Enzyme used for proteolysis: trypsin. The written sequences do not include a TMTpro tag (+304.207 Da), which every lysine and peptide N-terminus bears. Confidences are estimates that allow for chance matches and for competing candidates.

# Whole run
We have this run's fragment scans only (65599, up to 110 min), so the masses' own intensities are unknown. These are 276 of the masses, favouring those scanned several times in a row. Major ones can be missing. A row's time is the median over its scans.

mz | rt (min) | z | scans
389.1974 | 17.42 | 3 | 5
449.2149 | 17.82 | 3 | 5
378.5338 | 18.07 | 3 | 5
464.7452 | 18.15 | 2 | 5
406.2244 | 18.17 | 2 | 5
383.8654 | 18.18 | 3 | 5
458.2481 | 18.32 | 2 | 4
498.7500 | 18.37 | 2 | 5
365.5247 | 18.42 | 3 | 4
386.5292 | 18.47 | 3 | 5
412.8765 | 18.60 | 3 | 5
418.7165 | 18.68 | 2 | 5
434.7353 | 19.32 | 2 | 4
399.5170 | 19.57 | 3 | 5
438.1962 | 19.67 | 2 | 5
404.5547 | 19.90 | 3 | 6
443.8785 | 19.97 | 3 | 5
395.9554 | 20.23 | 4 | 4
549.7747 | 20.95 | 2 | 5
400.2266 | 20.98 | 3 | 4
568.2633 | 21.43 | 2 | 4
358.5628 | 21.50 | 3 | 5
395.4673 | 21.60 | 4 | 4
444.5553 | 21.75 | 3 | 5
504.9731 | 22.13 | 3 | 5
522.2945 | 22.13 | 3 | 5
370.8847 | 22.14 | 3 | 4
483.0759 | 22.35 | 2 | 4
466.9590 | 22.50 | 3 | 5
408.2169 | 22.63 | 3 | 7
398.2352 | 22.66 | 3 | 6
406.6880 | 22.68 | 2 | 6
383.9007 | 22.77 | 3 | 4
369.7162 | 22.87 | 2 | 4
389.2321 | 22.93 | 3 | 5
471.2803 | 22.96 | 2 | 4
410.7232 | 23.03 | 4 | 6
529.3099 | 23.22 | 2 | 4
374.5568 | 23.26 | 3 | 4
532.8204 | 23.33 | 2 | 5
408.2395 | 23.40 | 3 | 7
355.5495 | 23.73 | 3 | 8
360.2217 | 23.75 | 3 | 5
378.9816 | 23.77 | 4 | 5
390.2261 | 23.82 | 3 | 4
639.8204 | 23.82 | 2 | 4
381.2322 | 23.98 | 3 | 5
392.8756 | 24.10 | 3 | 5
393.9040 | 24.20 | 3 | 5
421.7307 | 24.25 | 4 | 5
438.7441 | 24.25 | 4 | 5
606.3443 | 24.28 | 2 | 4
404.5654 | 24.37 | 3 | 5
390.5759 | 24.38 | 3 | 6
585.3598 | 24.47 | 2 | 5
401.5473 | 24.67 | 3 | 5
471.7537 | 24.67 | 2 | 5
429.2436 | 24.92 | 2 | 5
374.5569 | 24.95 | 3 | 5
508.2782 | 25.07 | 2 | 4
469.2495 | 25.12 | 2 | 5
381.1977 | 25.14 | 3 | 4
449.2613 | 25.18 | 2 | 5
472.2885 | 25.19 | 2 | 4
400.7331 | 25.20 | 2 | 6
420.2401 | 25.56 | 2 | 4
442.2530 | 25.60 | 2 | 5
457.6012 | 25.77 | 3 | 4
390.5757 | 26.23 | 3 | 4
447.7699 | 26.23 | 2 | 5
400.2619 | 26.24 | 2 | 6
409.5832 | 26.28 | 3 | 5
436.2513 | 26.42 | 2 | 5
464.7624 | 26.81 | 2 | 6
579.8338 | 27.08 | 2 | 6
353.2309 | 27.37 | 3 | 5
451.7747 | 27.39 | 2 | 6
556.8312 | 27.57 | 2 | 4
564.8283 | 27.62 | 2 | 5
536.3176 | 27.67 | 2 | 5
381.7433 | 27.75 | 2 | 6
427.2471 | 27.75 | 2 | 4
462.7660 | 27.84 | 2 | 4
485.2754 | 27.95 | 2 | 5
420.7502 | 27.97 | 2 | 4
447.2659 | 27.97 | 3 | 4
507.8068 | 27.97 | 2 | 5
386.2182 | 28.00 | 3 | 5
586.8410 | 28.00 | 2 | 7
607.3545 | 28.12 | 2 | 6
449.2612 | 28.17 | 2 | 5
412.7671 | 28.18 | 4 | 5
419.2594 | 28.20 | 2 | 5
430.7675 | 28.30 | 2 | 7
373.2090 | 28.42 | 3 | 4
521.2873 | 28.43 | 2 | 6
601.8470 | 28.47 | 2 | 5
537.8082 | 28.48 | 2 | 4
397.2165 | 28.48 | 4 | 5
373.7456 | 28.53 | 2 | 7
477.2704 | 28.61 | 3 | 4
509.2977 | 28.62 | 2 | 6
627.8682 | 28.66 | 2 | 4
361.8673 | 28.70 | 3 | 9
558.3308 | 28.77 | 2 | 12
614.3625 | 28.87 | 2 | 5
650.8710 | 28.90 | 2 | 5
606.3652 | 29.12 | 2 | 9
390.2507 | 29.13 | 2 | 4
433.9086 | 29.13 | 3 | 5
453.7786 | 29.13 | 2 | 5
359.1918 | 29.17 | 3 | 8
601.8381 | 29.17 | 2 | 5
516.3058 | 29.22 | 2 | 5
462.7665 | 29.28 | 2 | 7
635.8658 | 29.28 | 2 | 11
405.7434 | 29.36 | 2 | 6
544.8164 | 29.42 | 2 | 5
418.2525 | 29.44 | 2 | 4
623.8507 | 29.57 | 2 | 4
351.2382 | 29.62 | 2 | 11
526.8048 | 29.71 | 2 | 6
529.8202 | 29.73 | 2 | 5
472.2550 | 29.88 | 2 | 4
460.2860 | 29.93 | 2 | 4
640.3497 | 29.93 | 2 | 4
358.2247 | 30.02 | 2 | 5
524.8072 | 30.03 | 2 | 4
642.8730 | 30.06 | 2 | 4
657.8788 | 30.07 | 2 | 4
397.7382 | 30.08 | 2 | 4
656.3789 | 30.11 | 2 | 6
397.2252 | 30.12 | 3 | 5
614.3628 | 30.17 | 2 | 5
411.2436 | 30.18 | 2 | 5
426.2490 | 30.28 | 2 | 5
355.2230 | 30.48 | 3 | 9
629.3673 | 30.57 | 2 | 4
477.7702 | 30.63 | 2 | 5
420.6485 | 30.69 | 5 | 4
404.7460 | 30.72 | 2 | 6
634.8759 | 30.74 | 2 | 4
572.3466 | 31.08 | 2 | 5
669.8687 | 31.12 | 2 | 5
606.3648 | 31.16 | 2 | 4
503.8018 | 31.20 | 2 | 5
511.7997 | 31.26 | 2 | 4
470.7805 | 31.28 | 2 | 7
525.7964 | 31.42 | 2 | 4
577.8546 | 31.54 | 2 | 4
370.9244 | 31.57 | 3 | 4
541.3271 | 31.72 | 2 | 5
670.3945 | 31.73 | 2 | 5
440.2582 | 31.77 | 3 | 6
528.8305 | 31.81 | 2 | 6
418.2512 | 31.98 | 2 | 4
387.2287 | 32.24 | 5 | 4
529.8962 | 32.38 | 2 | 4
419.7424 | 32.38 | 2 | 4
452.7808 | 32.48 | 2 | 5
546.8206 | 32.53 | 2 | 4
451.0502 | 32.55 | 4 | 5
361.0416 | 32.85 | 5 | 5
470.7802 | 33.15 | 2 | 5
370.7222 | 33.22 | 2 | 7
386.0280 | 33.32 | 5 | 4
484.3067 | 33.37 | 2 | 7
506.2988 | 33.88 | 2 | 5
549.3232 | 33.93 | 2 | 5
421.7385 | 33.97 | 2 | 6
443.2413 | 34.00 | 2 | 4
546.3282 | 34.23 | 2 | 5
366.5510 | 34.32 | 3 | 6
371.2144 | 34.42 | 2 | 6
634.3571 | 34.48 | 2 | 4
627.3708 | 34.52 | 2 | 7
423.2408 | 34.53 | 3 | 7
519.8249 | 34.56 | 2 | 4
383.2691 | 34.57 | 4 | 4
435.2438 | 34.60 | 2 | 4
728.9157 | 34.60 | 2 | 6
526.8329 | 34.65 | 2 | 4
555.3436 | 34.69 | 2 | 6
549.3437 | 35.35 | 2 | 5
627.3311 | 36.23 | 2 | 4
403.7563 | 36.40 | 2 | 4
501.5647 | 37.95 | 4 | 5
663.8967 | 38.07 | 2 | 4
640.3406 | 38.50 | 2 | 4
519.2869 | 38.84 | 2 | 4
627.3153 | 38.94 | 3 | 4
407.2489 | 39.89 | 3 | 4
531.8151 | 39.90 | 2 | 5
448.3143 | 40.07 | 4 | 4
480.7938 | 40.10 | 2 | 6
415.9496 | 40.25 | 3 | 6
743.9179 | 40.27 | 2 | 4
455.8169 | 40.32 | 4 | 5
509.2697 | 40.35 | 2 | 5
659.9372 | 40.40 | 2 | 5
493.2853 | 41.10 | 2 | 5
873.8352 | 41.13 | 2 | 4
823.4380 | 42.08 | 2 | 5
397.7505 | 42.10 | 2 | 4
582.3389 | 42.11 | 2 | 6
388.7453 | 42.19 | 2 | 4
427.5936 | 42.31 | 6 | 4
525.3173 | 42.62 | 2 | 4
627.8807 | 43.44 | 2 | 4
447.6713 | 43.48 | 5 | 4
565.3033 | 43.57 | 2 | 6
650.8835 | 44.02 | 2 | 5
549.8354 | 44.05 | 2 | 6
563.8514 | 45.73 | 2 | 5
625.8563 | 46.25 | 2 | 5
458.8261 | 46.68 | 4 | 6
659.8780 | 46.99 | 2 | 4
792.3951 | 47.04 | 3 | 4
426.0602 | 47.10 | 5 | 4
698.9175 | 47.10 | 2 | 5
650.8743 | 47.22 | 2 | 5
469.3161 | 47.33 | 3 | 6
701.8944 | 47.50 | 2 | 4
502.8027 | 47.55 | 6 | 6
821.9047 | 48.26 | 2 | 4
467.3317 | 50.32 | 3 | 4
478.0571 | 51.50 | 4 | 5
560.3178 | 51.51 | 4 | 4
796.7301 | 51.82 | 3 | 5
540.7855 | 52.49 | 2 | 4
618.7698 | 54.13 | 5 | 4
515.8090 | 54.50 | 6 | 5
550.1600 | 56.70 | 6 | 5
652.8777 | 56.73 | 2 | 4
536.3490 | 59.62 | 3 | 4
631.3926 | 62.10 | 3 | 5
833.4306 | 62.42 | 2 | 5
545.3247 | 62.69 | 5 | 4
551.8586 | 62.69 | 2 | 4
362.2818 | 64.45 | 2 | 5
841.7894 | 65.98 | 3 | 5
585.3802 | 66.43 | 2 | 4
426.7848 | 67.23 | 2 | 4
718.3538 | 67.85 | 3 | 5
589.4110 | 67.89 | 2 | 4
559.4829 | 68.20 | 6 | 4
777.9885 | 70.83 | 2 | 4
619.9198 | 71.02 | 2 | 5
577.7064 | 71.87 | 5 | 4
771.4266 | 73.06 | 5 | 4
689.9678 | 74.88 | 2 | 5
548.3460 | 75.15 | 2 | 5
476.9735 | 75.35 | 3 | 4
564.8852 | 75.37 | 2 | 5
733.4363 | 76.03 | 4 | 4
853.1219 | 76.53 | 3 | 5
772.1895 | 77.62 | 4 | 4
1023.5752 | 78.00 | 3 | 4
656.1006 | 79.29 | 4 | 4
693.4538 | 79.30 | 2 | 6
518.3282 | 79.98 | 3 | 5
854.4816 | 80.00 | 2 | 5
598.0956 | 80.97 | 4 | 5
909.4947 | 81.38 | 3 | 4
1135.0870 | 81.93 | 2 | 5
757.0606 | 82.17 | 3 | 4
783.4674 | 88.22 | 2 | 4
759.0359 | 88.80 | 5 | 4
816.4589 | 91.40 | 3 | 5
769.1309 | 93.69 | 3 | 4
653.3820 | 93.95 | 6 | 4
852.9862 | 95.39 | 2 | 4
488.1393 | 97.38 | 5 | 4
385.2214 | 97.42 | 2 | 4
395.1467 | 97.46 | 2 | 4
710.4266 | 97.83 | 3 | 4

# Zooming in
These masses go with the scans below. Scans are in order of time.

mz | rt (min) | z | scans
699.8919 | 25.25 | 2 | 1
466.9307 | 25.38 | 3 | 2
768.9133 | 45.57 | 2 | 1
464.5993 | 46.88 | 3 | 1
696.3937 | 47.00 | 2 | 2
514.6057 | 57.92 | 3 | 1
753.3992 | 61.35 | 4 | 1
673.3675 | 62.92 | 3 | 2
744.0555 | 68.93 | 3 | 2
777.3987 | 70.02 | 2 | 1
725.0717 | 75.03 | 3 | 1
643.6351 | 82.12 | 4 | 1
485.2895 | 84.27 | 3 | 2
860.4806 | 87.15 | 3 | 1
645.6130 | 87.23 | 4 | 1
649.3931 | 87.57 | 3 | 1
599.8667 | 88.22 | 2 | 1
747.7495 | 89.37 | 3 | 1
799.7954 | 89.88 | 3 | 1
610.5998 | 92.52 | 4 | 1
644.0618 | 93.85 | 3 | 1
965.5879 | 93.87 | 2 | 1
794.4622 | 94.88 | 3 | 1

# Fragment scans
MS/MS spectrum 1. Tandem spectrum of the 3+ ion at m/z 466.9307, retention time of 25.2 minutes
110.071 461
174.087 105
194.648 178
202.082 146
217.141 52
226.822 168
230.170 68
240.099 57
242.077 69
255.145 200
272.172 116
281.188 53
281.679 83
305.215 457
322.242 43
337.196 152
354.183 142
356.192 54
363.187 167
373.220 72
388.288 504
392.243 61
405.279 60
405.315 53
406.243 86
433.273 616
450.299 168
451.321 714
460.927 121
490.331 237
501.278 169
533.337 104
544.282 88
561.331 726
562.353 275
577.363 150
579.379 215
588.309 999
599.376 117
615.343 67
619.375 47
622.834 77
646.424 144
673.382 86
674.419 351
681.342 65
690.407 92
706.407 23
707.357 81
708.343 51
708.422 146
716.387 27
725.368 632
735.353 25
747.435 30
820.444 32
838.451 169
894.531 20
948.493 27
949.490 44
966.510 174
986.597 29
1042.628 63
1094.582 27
Assigned peaks: 588.309 [y5], 561.331 [b2], 725.368 [y6], 433.273 [b1], 110.071 [imm(H)], 305.215 [whole tag], 674.419 [b3], 255.145 [y2-17], 966.510 [y8], 501.278 [y4], 838.451 [y7], 363.187 [y6^2], 646.424 [a3], 354.183 [y6-18^2], 460.927 [precursor-18^3], 272.172 [y2], 533.337 [a2], 406.243 [b4^2], 707.357 [y6-18], 373.220 [y3], 405.279 [a1], 356.192 [y3-17], 708.343 [y6-17], 949.490 [y8-17], 820.444 [y7-18], 948.493 [y8-18]
Possible sequences:
* QQLHSQTPR	99%

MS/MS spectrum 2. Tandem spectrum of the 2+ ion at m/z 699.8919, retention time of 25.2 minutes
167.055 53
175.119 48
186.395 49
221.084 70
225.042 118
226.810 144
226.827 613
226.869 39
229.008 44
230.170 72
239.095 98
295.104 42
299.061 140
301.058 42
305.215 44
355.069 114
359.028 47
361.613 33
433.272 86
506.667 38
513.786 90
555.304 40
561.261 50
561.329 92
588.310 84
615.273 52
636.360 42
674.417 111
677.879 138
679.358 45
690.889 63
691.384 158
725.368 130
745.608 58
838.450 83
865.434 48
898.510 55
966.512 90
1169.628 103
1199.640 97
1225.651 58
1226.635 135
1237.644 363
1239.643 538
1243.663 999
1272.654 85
The same neutral mass as scan 1, at another charge and at about the same time. Shared peaks include that scan's b1, b2, b3, y5, y6, y7 and y8.
Assigned peaks: 691.384 [precursor-17^2], 725.368 [y6], 674.417 [b3], 561.329 [b2], 966.512 [y8], 513.786 [b6^2], 433.272 [b1], 588.310 [y5], 838.450 [y7], 690.889 [precursor-18^2], 898.510 [b5], 175.119 [y1], 305.215 [whole tag], 555.304 [b7-18^2]
Possible sequences:
* QQLHSQTPR	99%

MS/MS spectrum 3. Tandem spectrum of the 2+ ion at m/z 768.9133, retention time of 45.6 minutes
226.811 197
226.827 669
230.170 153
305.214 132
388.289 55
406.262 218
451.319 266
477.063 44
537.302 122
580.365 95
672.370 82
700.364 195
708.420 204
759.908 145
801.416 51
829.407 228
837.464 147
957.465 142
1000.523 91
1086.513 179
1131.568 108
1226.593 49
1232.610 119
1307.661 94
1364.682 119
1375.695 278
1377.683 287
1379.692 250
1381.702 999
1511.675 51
Assigned peaks: 451.319 [y1], 829.407 [b4], 406.262 [b1], 708.420 [y3], 700.364 [b3], 1086.513 [b6], 837.464 [y4], 759.908 [precursor-18^2], 957.465 [b5], 305.214 [whole tag], 537.302 [b2], 1131.568 [y6], 580.365 [y2], 1000.523 [y5], 672.370 [a3], 801.416 [a4]
Possible sequences:
* TMYEQEK	99%

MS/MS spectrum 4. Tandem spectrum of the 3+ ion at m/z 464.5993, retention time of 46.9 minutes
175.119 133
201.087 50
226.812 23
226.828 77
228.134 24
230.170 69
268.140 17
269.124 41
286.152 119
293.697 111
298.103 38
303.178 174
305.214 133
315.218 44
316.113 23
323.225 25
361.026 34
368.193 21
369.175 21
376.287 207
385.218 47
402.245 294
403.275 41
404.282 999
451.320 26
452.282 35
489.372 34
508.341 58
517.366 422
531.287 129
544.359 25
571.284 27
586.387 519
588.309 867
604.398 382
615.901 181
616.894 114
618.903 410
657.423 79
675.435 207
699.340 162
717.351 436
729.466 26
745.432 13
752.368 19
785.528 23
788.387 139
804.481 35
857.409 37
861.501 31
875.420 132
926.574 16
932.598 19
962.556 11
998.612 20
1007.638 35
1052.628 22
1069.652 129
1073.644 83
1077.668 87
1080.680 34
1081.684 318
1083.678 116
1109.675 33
Assigned peaks: 404.282 [b1], 588.309 [y5], 586.387 [b3-18], 717.351 [y6], 517.366 [b2], 604.398 [b3], 402.245 [y3], 376.287 [a1], 675.435 [b4], 303.178 [y2], 699.340 [y6-18], 788.387 [y7], 175.119 [y1], 305.214 [whole tag], 875.420 [y8], 531.287 [y4], 286.152 [y2-17], 657.423 [b4-18], 201.087 [int(AE)], 385.218 [y3-17], 298.103 [int(EGE-18)], 857.409 [y8-18], 804.481 [b5], 489.372 [a2], 861.501 [b6], 571.284 [y5-17], 228.134 [int(VQ)], 316.113 [int(EGE)]
Possible sequences:
* VISAEGEVQR	99%

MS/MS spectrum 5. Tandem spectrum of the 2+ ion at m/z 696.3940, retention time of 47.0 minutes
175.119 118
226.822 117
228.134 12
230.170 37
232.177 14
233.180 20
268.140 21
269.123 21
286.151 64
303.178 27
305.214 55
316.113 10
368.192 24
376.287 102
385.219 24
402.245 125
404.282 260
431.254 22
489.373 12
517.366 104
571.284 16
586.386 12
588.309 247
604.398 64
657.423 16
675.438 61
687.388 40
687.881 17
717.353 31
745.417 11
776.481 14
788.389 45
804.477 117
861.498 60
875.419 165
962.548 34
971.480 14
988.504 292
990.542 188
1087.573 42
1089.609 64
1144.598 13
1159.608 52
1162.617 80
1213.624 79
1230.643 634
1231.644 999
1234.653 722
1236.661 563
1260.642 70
The same neutral mass as scan 4, at another charge and at about the same time. The peaks in common include that scan's b6, y1, y2, y3, y5, y6, y7 and y8.
Assigned peaks: 988.504 [y9], 404.282 [b1], 588.309 [y5], 990.542 [b7], 875.419 [y8], 402.245 [y3], 175.119 [y1], 804.477 [b5], 517.366 [b2], 376.287 [a1], 286.151 [y2-17], 1089.609 [b8], 604.398 [b3], 675.438 [b4], 861.498 [b6], 305.214 [whole tag], 788.389 [y7], 687.388 [precursor-18^2], 962.548 [a7], 717.353 [y6], 303.178 [y2], 385.219 [y3-17], 687.881 [precursor-17^2], 571.284 [y5-17], 657.423 [b4-18], 776.481 [a5], 971.480 [y9-17], 489.373 [a2], 586.386 [b3-18], 316.113 [int(EGE)]
Possible sequences:
* VISAEGEVQR	99%

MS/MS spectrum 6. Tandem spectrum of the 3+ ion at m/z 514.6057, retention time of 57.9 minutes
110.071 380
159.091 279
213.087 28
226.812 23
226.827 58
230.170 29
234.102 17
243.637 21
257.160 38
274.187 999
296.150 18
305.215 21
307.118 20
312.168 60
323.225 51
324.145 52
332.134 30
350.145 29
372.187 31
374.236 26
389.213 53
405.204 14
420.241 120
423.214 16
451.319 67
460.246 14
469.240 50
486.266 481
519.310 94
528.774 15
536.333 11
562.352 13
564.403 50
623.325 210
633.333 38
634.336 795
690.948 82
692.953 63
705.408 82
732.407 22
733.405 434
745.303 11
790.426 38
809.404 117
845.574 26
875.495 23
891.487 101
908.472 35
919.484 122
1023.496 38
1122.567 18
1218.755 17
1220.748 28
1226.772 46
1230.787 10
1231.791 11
Assigned peaks: 274.187 [y2], 634.336 [b3], 486.266 [y4], 733.405 [b4], 110.071 [imm(H)], 159.091 [imm(W)], 623.325 [y5], 919.484 [b5], 420.241 [b1], 809.404 [y6], 891.487 [a5], 519.310 [b2], 705.408 [a4], 312.168 [y5^2], 389.213 [y3], 324.145 [int(WH)], 469.240 [y4-17], 257.160 [y2-17], 1023.496 [y8], 908.472 [y7], 372.187 [y3-17], 350.145 [int(HPD)], 213.087 [int(PD)], 243.637 [y4^2], 305.215 [whole tag], 1122.567 [y9], 296.150 [int(WH-28)], 423.214 [int(VWH)], 528.774 [b6^2], 405.204 [y6^2]
Possible sequences:
* DVDVWHPDVR	99%

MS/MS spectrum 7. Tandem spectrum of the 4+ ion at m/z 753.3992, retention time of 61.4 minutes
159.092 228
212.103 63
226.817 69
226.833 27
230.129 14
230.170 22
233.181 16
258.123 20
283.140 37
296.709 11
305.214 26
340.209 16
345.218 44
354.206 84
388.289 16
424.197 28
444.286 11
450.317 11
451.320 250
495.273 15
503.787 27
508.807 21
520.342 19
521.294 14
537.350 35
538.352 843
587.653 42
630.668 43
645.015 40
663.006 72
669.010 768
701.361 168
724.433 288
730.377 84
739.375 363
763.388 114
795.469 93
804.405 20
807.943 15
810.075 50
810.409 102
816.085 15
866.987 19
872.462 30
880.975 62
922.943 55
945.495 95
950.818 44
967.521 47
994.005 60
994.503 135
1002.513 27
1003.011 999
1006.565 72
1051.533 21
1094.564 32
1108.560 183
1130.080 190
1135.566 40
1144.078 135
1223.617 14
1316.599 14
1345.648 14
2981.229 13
Assigned peaks: 1003.011 [b15^2], 538.352 [y2], 669.010 [b15^3], 739.375 [b17^3], 724.433 [y3], 451.320 [y1], 159.092 [imm(W)], 1108.560 [b17^2], 701.361 [b16^3], 1144.078 [b18^2], 994.503 [b15-17^2], 945.495 [b14^2], 795.469 [y4], 354.206 [y3-17^2], 1006.565 [y6], 212.103 [int(PN)], 880.975 [b13^2], 994.005 [b15-18^2], 345.218 [b3^2], 630.668 [b14^3], 587.653 [b13^3], 1135.566 [b18-17^2], 283.140 [int(PNA)], 872.462 [b13-17^2], 503.787 [y6^2], 305.214 [whole tag], 1051.533 [b16^2], 508.807 [b6^2], 258.123 [int(AW)], 520.342 [y2-18], 495.273 [y6-17^2], 807.943 [b12-17^2], 230.129 [int(AW-28)], 444.286 [b5^2]
Possible sequences:
* IRDVVETTRGEAEEDPNAWSK	99%

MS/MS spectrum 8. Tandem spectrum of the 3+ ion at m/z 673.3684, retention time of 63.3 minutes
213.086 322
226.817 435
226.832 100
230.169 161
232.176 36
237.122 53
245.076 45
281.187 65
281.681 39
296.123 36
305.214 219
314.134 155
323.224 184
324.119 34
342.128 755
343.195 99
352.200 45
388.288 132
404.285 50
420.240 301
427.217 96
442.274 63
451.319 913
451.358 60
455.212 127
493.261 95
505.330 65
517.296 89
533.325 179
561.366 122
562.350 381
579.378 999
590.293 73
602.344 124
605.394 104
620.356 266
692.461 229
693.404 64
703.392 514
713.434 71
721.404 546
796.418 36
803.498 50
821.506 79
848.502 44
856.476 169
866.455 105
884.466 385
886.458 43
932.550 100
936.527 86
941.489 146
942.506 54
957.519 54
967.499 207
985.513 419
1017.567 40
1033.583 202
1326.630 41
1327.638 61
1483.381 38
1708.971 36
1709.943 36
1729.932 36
Assigned peaks: 579.378 [y2], 451.319 [y1], 342.128 [int(PDE)], 721.404 [b4], 703.392 [b4-18], 985.513 [b6], 884.466 [b5], 562.350 [y2-17], 213.086 [int(PD)], 420.240 [b1], 620.356 [b3], 692.461 [y3], 305.214 [whole tag], 967.499 [b6-18], 1033.583 [y6], 533.325 [b2], 856.476 [a5], 314.134 [int(TPD)], 455.212 [int(PDEI)], 602.344 [b3-18], 561.366 [y2-18], 866.455 [b5-18], 517.296 [y6^2], 936.527 [y5], 821.506 [y4], 505.330 [a2], 693.404 [a4], 1327.638 [b9 13C], 957.519 [a6], 803.498 [y4-18], 245.076 [int(DE)], 1326.630 [b9], 281.681 [y2-17^2], 296.123 [int(TPD-18)], 324.119 [int(PDE-18)]
Possible sequences:
* DLSTYTPDEIQK	99%

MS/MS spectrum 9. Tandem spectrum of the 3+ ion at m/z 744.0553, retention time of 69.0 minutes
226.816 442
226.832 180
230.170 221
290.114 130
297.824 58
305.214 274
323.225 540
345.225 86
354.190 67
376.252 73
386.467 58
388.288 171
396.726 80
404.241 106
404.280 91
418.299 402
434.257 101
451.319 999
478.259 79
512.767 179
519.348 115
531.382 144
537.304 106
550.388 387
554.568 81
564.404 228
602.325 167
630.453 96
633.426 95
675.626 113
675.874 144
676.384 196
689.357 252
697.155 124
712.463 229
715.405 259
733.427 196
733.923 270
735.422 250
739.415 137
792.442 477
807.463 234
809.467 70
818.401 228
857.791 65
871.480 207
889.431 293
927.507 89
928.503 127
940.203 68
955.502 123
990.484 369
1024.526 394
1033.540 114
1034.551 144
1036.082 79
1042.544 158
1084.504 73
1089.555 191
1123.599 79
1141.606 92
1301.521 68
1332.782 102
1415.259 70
Assigned peaks: 792.442 [b5], 418.299 [b1], 1024.526 [b7-18], 990.484 [y10], 889.431 [y9], 305.214 [whole tag], 689.357 [y7], 735.422 [b4], 818.401 [y8], 1089.555 [y11], 602.325 [y6], 1042.544 [b7], 955.502 [b6], 519.348 [b2], 1141.606 [b8], 927.507 [a6], 345.225 [y3], 1123.599 [b8-18]
Possible sequences:
* LTSEGYSVVTAESGAEGLR	99%

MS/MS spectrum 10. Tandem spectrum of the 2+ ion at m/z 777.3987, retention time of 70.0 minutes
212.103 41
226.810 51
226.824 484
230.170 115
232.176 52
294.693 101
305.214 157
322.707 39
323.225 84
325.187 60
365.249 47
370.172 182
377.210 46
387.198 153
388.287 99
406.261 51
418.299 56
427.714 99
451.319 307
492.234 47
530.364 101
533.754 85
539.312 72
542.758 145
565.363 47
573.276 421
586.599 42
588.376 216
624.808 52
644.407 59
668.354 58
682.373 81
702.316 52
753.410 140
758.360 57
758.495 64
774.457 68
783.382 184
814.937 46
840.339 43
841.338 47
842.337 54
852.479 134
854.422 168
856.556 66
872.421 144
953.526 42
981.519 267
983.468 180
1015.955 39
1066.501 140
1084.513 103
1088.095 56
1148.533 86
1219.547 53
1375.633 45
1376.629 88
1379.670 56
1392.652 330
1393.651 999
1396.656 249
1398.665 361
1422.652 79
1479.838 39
Assigned peaks: 573.276 [y4], 981.519 [b6], 783.382 [y6-18], 370.172 [y3-17], 983.468 [y8-18], 854.422 [y7-18], 305.214 [whole tag], 387.198 [y3], 872.421 [y7], 753.410 [b4], 852.479 [b5], 427.714 [y7-18^2], 1148.533 [y9], 682.373 [b3], 1379.670 [b9], 702.316 [y5], 406.261 [b1], 492.234 [y8-18^2], 953.526 [a6]
Possible sequences:
* TFEAVEWPDR	99%

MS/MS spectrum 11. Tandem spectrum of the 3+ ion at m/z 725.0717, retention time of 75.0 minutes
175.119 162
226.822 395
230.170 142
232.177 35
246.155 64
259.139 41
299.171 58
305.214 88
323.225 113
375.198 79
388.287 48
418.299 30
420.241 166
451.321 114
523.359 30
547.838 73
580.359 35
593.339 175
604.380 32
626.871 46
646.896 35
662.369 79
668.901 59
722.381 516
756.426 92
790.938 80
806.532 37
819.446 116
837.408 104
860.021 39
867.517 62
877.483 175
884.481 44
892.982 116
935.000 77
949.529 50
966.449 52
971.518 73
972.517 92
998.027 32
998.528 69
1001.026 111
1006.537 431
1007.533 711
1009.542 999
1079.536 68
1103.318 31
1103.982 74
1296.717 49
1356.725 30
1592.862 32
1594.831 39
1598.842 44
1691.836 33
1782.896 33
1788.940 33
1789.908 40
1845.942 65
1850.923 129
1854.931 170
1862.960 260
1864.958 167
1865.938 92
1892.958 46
Assigned peaks: 722.381 [y6], 593.339 [y5], 877.483 [y12^2], 420.241 [b1], 175.119 [y1], 892.982 [b10^2], 819.446 [b9^2], 837.408 [y7], 756.426 [y10^2], 305.214 [whole tag], 790.938 [b8^2], 662.369 [b3], 547.838 [b4^2], 1079.536 [y9], 668.901 [b6^2], 966.449 [y8], 949.529 [b11^2], 259.139 [y2-17], 604.380 [b5^2]
Possible sequences:
* DLEKLEDEGFLTR	99%

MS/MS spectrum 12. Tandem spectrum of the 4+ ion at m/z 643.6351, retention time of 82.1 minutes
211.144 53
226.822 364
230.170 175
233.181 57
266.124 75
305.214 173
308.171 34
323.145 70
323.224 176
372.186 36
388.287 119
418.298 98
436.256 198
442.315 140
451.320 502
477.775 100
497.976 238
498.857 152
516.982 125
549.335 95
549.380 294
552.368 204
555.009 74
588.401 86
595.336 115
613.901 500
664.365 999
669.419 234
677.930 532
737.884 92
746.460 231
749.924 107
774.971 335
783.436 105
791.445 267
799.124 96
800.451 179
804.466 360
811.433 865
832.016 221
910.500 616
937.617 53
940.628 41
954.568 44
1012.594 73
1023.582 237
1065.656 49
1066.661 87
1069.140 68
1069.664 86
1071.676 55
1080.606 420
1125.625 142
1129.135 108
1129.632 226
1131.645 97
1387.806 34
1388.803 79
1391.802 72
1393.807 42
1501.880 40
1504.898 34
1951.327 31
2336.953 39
Assigned peaks: 664.365 [b3], 811.433 [b4], 910.500 [b5], 677.930 [y6^2], 451.320 [y1], 613.901 [y5^2], 1080.606 [b7], 774.971 [y8^2], 549.380 [y4^2], 497.976 [y7^3], 1023.582 [b6], 669.419 [y6-17^2], 746.460 [y7^2], 436.256 [b1], 305.214 [whole tag], 498.857 [y3^2], 442.315 [y2^2], 516.982 [y8^3], 783.436 [a4], 549.335 [b2], 737.884 [b10^2], 266.124 [int(HQ)], 323.145 [int(GHQ)], 308.171 [int(LGH)]
Possible sequences:
* MLDFVLGHQETIKK	99%

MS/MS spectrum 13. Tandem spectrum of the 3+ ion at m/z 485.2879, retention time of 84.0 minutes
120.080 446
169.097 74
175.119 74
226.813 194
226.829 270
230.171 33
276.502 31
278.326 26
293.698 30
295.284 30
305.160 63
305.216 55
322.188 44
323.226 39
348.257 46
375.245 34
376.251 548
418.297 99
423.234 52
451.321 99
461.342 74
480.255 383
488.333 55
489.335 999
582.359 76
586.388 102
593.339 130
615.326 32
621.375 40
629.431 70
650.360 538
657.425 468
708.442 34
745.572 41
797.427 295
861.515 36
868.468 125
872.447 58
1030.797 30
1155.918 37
Assigned peaks: 489.335 [b2], 376.251 [b1], 650.360 [y6], 657.425 [b4], 120.080 [imm(F)], 480.255 [y4], 797.427 [y7], 593.339 [y5], 868.468 [y8], 586.388 [b3], 169.097 [int(PA)], 175.119 [y1], 461.342 [a2], 629.431 [a4], 305.160 [y2-17], 305.216 [whole tag], 423.234 [y3], 348.257 [a1], 322.188 [y2], 861.515 [b6]
Possible sequences:
* AIPAFGLGTFR	99%

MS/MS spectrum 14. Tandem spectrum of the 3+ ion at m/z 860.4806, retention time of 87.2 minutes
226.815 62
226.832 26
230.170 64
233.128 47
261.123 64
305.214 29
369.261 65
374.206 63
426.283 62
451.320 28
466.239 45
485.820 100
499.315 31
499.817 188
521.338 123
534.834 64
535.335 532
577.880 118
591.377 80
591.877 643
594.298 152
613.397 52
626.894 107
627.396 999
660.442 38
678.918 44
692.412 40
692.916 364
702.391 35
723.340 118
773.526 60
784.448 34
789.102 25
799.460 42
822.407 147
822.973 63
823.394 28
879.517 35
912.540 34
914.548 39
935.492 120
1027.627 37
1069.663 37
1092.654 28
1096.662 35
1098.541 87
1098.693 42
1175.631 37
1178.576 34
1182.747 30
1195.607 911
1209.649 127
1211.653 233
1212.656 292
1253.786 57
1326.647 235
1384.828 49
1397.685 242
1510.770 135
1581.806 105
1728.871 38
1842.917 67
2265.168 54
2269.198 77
Assigned peaks: 627.396 [b6^2], 1195.607 [y10], 591.877 [b5^2], 535.335 [b4^2], 692.916 [b7^2], 1397.685 [y12], 1326.647 [y11], 499.817 [b3^2], 594.298 [y5], 822.407 [y7], 1510.770 [y13], 935.492 [y8], 723.340 [y6], 1581.806 [y14], 1842.917 [y16], 369.261 [b1^2], 261.123 [int(PY)], 374.206 [int(PYL)], 822.973 [b9^2], 426.283 [b2^2], 1253.786 [b6], 1384.828 [b7], 233.128 [int(PY-28)], 466.239 [y4], 1728.871 [y15], 1069.663 [b4], 879.517 [b10^2], 1178.576 [y10-17], 1182.747 [b5], 305.214 [whole tag]
Possible sequences:
* KNFALAMPYLVEQGFSR	99%

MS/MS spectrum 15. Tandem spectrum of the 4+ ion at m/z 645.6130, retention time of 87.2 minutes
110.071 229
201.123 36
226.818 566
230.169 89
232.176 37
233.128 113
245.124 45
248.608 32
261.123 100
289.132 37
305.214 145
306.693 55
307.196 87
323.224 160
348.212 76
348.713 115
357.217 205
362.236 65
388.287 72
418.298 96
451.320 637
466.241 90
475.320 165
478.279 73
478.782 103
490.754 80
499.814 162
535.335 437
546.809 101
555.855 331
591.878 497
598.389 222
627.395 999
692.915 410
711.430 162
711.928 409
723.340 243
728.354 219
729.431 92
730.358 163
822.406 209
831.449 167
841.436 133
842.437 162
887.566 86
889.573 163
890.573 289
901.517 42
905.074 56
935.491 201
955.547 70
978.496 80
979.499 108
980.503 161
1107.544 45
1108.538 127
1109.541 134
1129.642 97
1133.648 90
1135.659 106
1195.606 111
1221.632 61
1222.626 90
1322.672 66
The same neutral mass as scan 14, in a different charge state and at about the same time. Shared peaks include scan 14's b5^2, b6^2, b7^2, y4, y6, y7, y8 and y10.
Assigned peaks: 627.395 [b6^2], 591.878 [b5^2], 535.335 [b4^2], 692.915 [b7^2], 723.340 [y6], 822.406 [y7], 935.491 [y8], 499.814 [b3^2], 305.214 [whole tag], 1195.606 [y10], 466.241 [y4], 245.124 [y2-17]
Possible sequences:
* KNFALAMPYLVEQGFSR	99%
Likely co-fragmented peptide: GIHTLEHLFAGFMR [z=3] - 475.320 [b2], 728.354 [y6], 841.436 [y7], 955.547 [b6], 978.496 [y8], 1107.544 [y9]

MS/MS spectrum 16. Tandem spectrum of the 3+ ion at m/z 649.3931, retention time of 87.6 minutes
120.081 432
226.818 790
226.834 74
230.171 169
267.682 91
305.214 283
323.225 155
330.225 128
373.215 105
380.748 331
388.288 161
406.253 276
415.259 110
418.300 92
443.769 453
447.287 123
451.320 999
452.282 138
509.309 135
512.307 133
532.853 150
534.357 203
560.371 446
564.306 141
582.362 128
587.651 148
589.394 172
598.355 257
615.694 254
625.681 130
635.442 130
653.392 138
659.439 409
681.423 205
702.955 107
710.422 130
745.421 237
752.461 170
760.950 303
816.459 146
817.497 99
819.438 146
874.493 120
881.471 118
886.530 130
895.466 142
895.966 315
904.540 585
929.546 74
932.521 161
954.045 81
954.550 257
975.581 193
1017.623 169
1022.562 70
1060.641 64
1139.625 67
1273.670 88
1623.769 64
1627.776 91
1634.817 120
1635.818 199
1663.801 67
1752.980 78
Assigned peaks: 451.320 [y1], 904.540 [b7], 560.371 [b3], 120.081 [imm(F)], 659.439 [b4], 305.214 [whole tag], 598.355 [y2], 745.421 [y3], 681.423 [y3-64], 534.357 [y2-64], 752.461 [y4-64], 1017.623 [b8], 816.459 [y4], 886.530 [b7-18], 447.287 [b2], 373.215 [y3^2], 929.546 [y5]
Possible sequences:
* AALVTSGLLAFM[Oxidation]K	99%

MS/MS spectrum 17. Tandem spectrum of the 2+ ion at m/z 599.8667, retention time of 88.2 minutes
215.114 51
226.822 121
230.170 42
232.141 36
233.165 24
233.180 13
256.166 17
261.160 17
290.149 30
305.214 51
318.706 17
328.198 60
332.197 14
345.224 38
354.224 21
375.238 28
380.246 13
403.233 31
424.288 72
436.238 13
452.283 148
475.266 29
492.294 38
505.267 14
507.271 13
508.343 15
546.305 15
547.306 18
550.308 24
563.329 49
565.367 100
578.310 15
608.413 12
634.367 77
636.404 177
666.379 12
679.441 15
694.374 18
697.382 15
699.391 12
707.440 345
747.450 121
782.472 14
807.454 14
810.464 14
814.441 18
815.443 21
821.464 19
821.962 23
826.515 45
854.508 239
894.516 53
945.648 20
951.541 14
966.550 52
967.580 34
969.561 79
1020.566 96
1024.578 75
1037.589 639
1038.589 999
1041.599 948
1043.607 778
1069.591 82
Assigned peaks: 707.440 [b4], 854.508 [b5], 636.404 [b3], 452.283 [b1], 747.450 [y7], 565.367 [b2], 634.367 [y6], 424.288 [a1], 328.198 [y3-17], 215.114 [y2-17], 305.214 [whole tag], 563.329 [y5], 826.515 [a5], 345.224 [y3], 492.294 [y4], 232.141 [y2], 403.233 [int(LAAF)], 290.149 [int(AAF)], 475.266 [y4-17], 256.166 [int(LAA)], 546.305 [y5-17], 679.441 [a4], 332.197 [int(AFI)], 608.413 [a3]
Possible sequences:
* FLAAFIGR	99%

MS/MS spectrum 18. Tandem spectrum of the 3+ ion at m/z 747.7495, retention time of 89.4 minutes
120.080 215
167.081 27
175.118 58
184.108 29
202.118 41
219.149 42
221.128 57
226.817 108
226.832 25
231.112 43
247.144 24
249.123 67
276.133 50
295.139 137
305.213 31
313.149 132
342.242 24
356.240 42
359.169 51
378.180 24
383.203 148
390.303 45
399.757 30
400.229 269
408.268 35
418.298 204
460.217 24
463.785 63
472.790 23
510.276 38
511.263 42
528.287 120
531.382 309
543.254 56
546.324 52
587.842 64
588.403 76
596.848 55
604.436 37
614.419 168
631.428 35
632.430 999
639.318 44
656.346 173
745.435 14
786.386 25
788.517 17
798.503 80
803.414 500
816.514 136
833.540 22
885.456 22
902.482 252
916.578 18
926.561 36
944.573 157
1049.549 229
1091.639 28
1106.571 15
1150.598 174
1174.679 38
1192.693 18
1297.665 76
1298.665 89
Assigned peaks: 632.430 [b3], 803.414 [y6], 531.382 [b2], 400.229 [y3], 902.482 [y7], 1049.549 [y8], 120.080 [imm(F)], 418.298 [b1], 1150.598 [y9], 656.346 [y5], 614.419 [b3-18], 944.573 [b6], 383.203 [y3-17], 295.139 [int(PSQ-18)], 816.514 [b5], 313.149 [int(PSQ)], 528.287 [y4], 1298.665 [y10 13C], 798.503 [b5-18], 1297.665 [y10], 249.123 [int(FT)], 175.118 [y1], 221.128 [int(FT-28)], 276.133 [int(QF)], 390.303 [a1], 639.318 [y5-17], 231.112 [int(FT-18)], 219.149 [int(FV-28)], 511.263 [y4-17], 1174.679 [b8-18], 510.276 [y4-18], 604.436 [a3], 926.561 [b6-18], 305.213 [whole tag], 1091.639 [b7], 786.386 [y6-17], 247.144 [int(FV)], 460.217 [int(PSQF)], 885.456 [y7-17], 1192.693 [b8], 916.578 [a6], 788.517 [a5]
Possible sequences:
* LLTPSQFTFVFQQPQR	99%

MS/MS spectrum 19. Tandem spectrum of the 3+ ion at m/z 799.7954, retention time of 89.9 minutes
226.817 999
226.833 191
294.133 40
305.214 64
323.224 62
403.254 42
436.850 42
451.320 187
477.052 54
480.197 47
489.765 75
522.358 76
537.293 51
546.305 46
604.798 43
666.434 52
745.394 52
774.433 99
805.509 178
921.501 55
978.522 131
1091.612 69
Assigned peaks: 451.320 [y1], 805.509 [y5], 978.522 [b7], 774.433 [b5], 522.358 [y2], 1091.612 [b8], 305.214 [whole tag], 921.501 [b6], 403.254 [y5^2]
Possible sequences:
* SPVDAFGLM[Oxidation]QLLPSVAK	90%

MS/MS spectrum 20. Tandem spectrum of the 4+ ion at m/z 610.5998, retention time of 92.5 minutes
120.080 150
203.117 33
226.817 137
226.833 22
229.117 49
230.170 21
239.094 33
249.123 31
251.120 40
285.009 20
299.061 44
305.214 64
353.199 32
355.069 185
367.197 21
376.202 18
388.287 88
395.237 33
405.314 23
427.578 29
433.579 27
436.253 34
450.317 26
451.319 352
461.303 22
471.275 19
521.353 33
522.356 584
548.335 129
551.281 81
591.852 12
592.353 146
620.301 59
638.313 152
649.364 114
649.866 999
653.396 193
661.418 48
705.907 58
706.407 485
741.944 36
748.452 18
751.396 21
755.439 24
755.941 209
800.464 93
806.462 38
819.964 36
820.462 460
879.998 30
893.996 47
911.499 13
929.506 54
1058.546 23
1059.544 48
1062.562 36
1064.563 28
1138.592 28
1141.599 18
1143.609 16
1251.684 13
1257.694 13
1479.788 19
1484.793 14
Assigned peaks: 649.866 [b6^2], 522.356 [y2], 706.407 [b7^2], 820.462 [b9^2], 451.319 [y1], 755.941 [b8^2], 653.396 [y3], 638.313 [b3], 120.080 [imm(F)], 592.353 [b5^2], 548.335 [int(KD)], 800.464 [y4], 551.281 [b2], 305.214 [whole tag], 620.301 [b3-18], 929.506 [y5], 229.117 [int(DL)], 661.418 [int(LKD)], 893.996 [b10^2], 436.253 [b1], 751.396 [b4], 748.452 [int(DSLK)], 911.499 [y5-18]
Possible sequences:
* MDSLKDLVEFMAK	99%

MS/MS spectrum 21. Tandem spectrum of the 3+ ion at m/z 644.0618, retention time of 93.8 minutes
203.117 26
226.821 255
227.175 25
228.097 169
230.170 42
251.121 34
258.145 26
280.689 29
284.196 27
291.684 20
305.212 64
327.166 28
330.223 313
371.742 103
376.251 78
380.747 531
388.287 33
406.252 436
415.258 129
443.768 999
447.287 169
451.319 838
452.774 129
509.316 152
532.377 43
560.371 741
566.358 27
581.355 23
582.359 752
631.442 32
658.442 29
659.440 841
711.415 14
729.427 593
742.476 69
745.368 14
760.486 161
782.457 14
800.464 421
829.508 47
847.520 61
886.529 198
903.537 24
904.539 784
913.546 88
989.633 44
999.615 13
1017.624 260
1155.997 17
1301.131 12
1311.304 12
Relative to scan 16, this peptide measures about 15.99 Da lighter. The peaks in common include scan 16's b2, b3, b4, b7, b8 and y1. Moved by the same mass: that scan's y2 to 582.359, y3 to 729.427, y4 to 800.464, y5 to 913.546.
Assigned peaks: 659.440 [b4], 451.319 [y1], 904.539 [b7], 582.359 [y2], 560.371 [b3], 729.427 [y3], 800.464 [y4], 1017.624 [b8], 886.529 [b7-18], 447.287 [b2], 760.486 [b5], 913.546 [y5], 376.251 [b1], 742.476 [b5-18], 305.212 [whole tag], 847.520 [b6], 829.508 [b6-18], 989.633 [a8], 532.377 [a3], 631.442 [a4], 284.196 [int(ALV)], 258.145 [int(SGL)], 227.175 [int(LL)], 291.684 [y2^2], 711.415 [y3-18], 782.457 [y4-18], 999.615 [b8-18]
Possible sequences:
* AALVTSGLLAFMK	99%

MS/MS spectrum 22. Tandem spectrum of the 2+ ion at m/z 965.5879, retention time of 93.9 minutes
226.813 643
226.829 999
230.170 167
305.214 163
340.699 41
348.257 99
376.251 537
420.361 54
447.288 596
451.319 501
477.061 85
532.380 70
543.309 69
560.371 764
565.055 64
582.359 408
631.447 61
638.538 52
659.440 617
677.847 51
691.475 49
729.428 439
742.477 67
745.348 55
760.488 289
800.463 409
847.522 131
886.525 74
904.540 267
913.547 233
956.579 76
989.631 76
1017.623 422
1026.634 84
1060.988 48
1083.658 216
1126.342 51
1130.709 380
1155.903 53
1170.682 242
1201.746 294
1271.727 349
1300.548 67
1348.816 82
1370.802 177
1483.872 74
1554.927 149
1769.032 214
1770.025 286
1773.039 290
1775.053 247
Same neutral mass as scan 21, in a different charge state and at about the same time. Recurring here: that scan's b6, b7, b8, y1, y2, y3, y4 and y5.
Assigned peaks: 560.371 [b3], 659.440 [b4], 447.288 [b2], 376.251 [b1], 451.319 [y1], 729.428 [y3], 1017.623 [b8], 800.463 [y4], 582.359 [y2], 1130.709 [b9], 1271.727 [y9], 1201.746 [b10], 760.488 [b5], 904.540 [b7], 1170.682 [y8], 913.547 [y5], 1083.658 [y7], 1370.802 [y10], 305.214 [whole tag], 1554.927 [y12], 847.522 [b6], 348.257 [a1], 1026.634 [y6], 1348.816 [b11], 956.579 [precursor-18^2], 989.631 [a8], 886.525 [b7-18], 1483.872 [y11], 532.380 [a3], 742.477 [b5-18], 631.447 [a4]
Possible sequences:
* AALVTSGLLAFMK	99%

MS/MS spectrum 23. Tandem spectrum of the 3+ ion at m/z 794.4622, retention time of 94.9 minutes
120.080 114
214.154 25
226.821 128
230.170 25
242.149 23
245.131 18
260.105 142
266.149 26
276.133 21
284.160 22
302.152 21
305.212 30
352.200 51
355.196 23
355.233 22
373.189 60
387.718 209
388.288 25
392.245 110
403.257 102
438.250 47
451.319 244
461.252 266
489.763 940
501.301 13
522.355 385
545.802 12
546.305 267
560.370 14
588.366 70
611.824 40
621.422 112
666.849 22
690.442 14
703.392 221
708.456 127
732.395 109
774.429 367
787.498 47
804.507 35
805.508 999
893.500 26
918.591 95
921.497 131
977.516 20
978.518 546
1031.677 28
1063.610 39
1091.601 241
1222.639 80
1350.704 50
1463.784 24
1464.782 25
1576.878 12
Compared with scan 19, this peptide measures about 16.00 Da lighter. Shared peaks include scan 19's b5, b6, b7, b8, y1, y2, y5 and y5^2.
Assigned peaks: 805.508 [y5], 978.518 [b7], 522.355 [y2], 774.429 [b5], 451.319 [y1], 1091.601 [b8], 703.392 [b4], 260.105 [int(MQ)], 921.497 [b6], 708.456 [y4], 120.080 [imm(F)], 621.422 [y3], 392.245 [b1], 403.257 [y5^2], 918.591 [y6], 1222.639 [b9], 588.366 [b3], 373.189 [int(LMQ)], 1350.704 [b10], 787.498 [y5-18], 1063.610 [a8], 305.212 [whole tag], 1031.677 [y7], 266.149 [int(PSV-18)], 893.500 [a6], 214.154 [int(QL-28)], 1464.782 [b11 13C], 1463.784 [b11], 355.196 [int(PSVA)], 242.149 [int(QL)], 284.160 [int(PSV)], 355.233 [int(QLL)], 276.133 [int(AFG)], 302.152 [int(GLM)], 245.131 [int(LM)], 690.442 [y4-18], 560.370 [a3], 1576.878 [b12]
Possible sequences:
* SPVDAFGLMQLLPSVAK	99%

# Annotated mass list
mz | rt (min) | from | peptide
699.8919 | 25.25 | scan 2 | QQLHSQTPR
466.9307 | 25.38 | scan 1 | QQLHSQTPR
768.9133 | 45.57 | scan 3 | TMYEQEK
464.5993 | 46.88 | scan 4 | VISAEGEVQR
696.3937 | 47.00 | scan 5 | VISAEGEVQR
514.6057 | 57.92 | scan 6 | DVDVWHPDVR
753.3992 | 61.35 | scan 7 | IRDVVETTRGEAEEDPNAWSK
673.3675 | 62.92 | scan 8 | DLSTYTPDEIQK
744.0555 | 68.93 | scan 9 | LTSEGYSVVTAESGAEGLR
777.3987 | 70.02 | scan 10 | TFEAVEWPDR
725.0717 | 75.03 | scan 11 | DLEKLEDEGFLTR
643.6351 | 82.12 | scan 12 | MLDFVLGHQETIKK
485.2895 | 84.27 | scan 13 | AIPAFGLGTFR
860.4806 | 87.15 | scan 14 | KNFALAMPYLVEQGFSR
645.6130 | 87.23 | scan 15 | KNFALAMPYLVEQGFSR
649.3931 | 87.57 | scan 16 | AALVTSGLLAFM[Oxidation]K
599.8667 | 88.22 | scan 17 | FLAAFIGR
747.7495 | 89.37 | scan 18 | LLTPSQFTFVFQQPQR
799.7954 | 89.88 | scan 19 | SPVDAFGLM[Oxidation]QLLPSVAK
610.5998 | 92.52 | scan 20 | MDSLKDLVEFMAK
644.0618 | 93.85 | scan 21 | AALVTSGLLAFMK
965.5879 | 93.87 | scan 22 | AALVTSGLLAFMK
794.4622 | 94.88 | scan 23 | SPVDAFGLMQLLPSVAK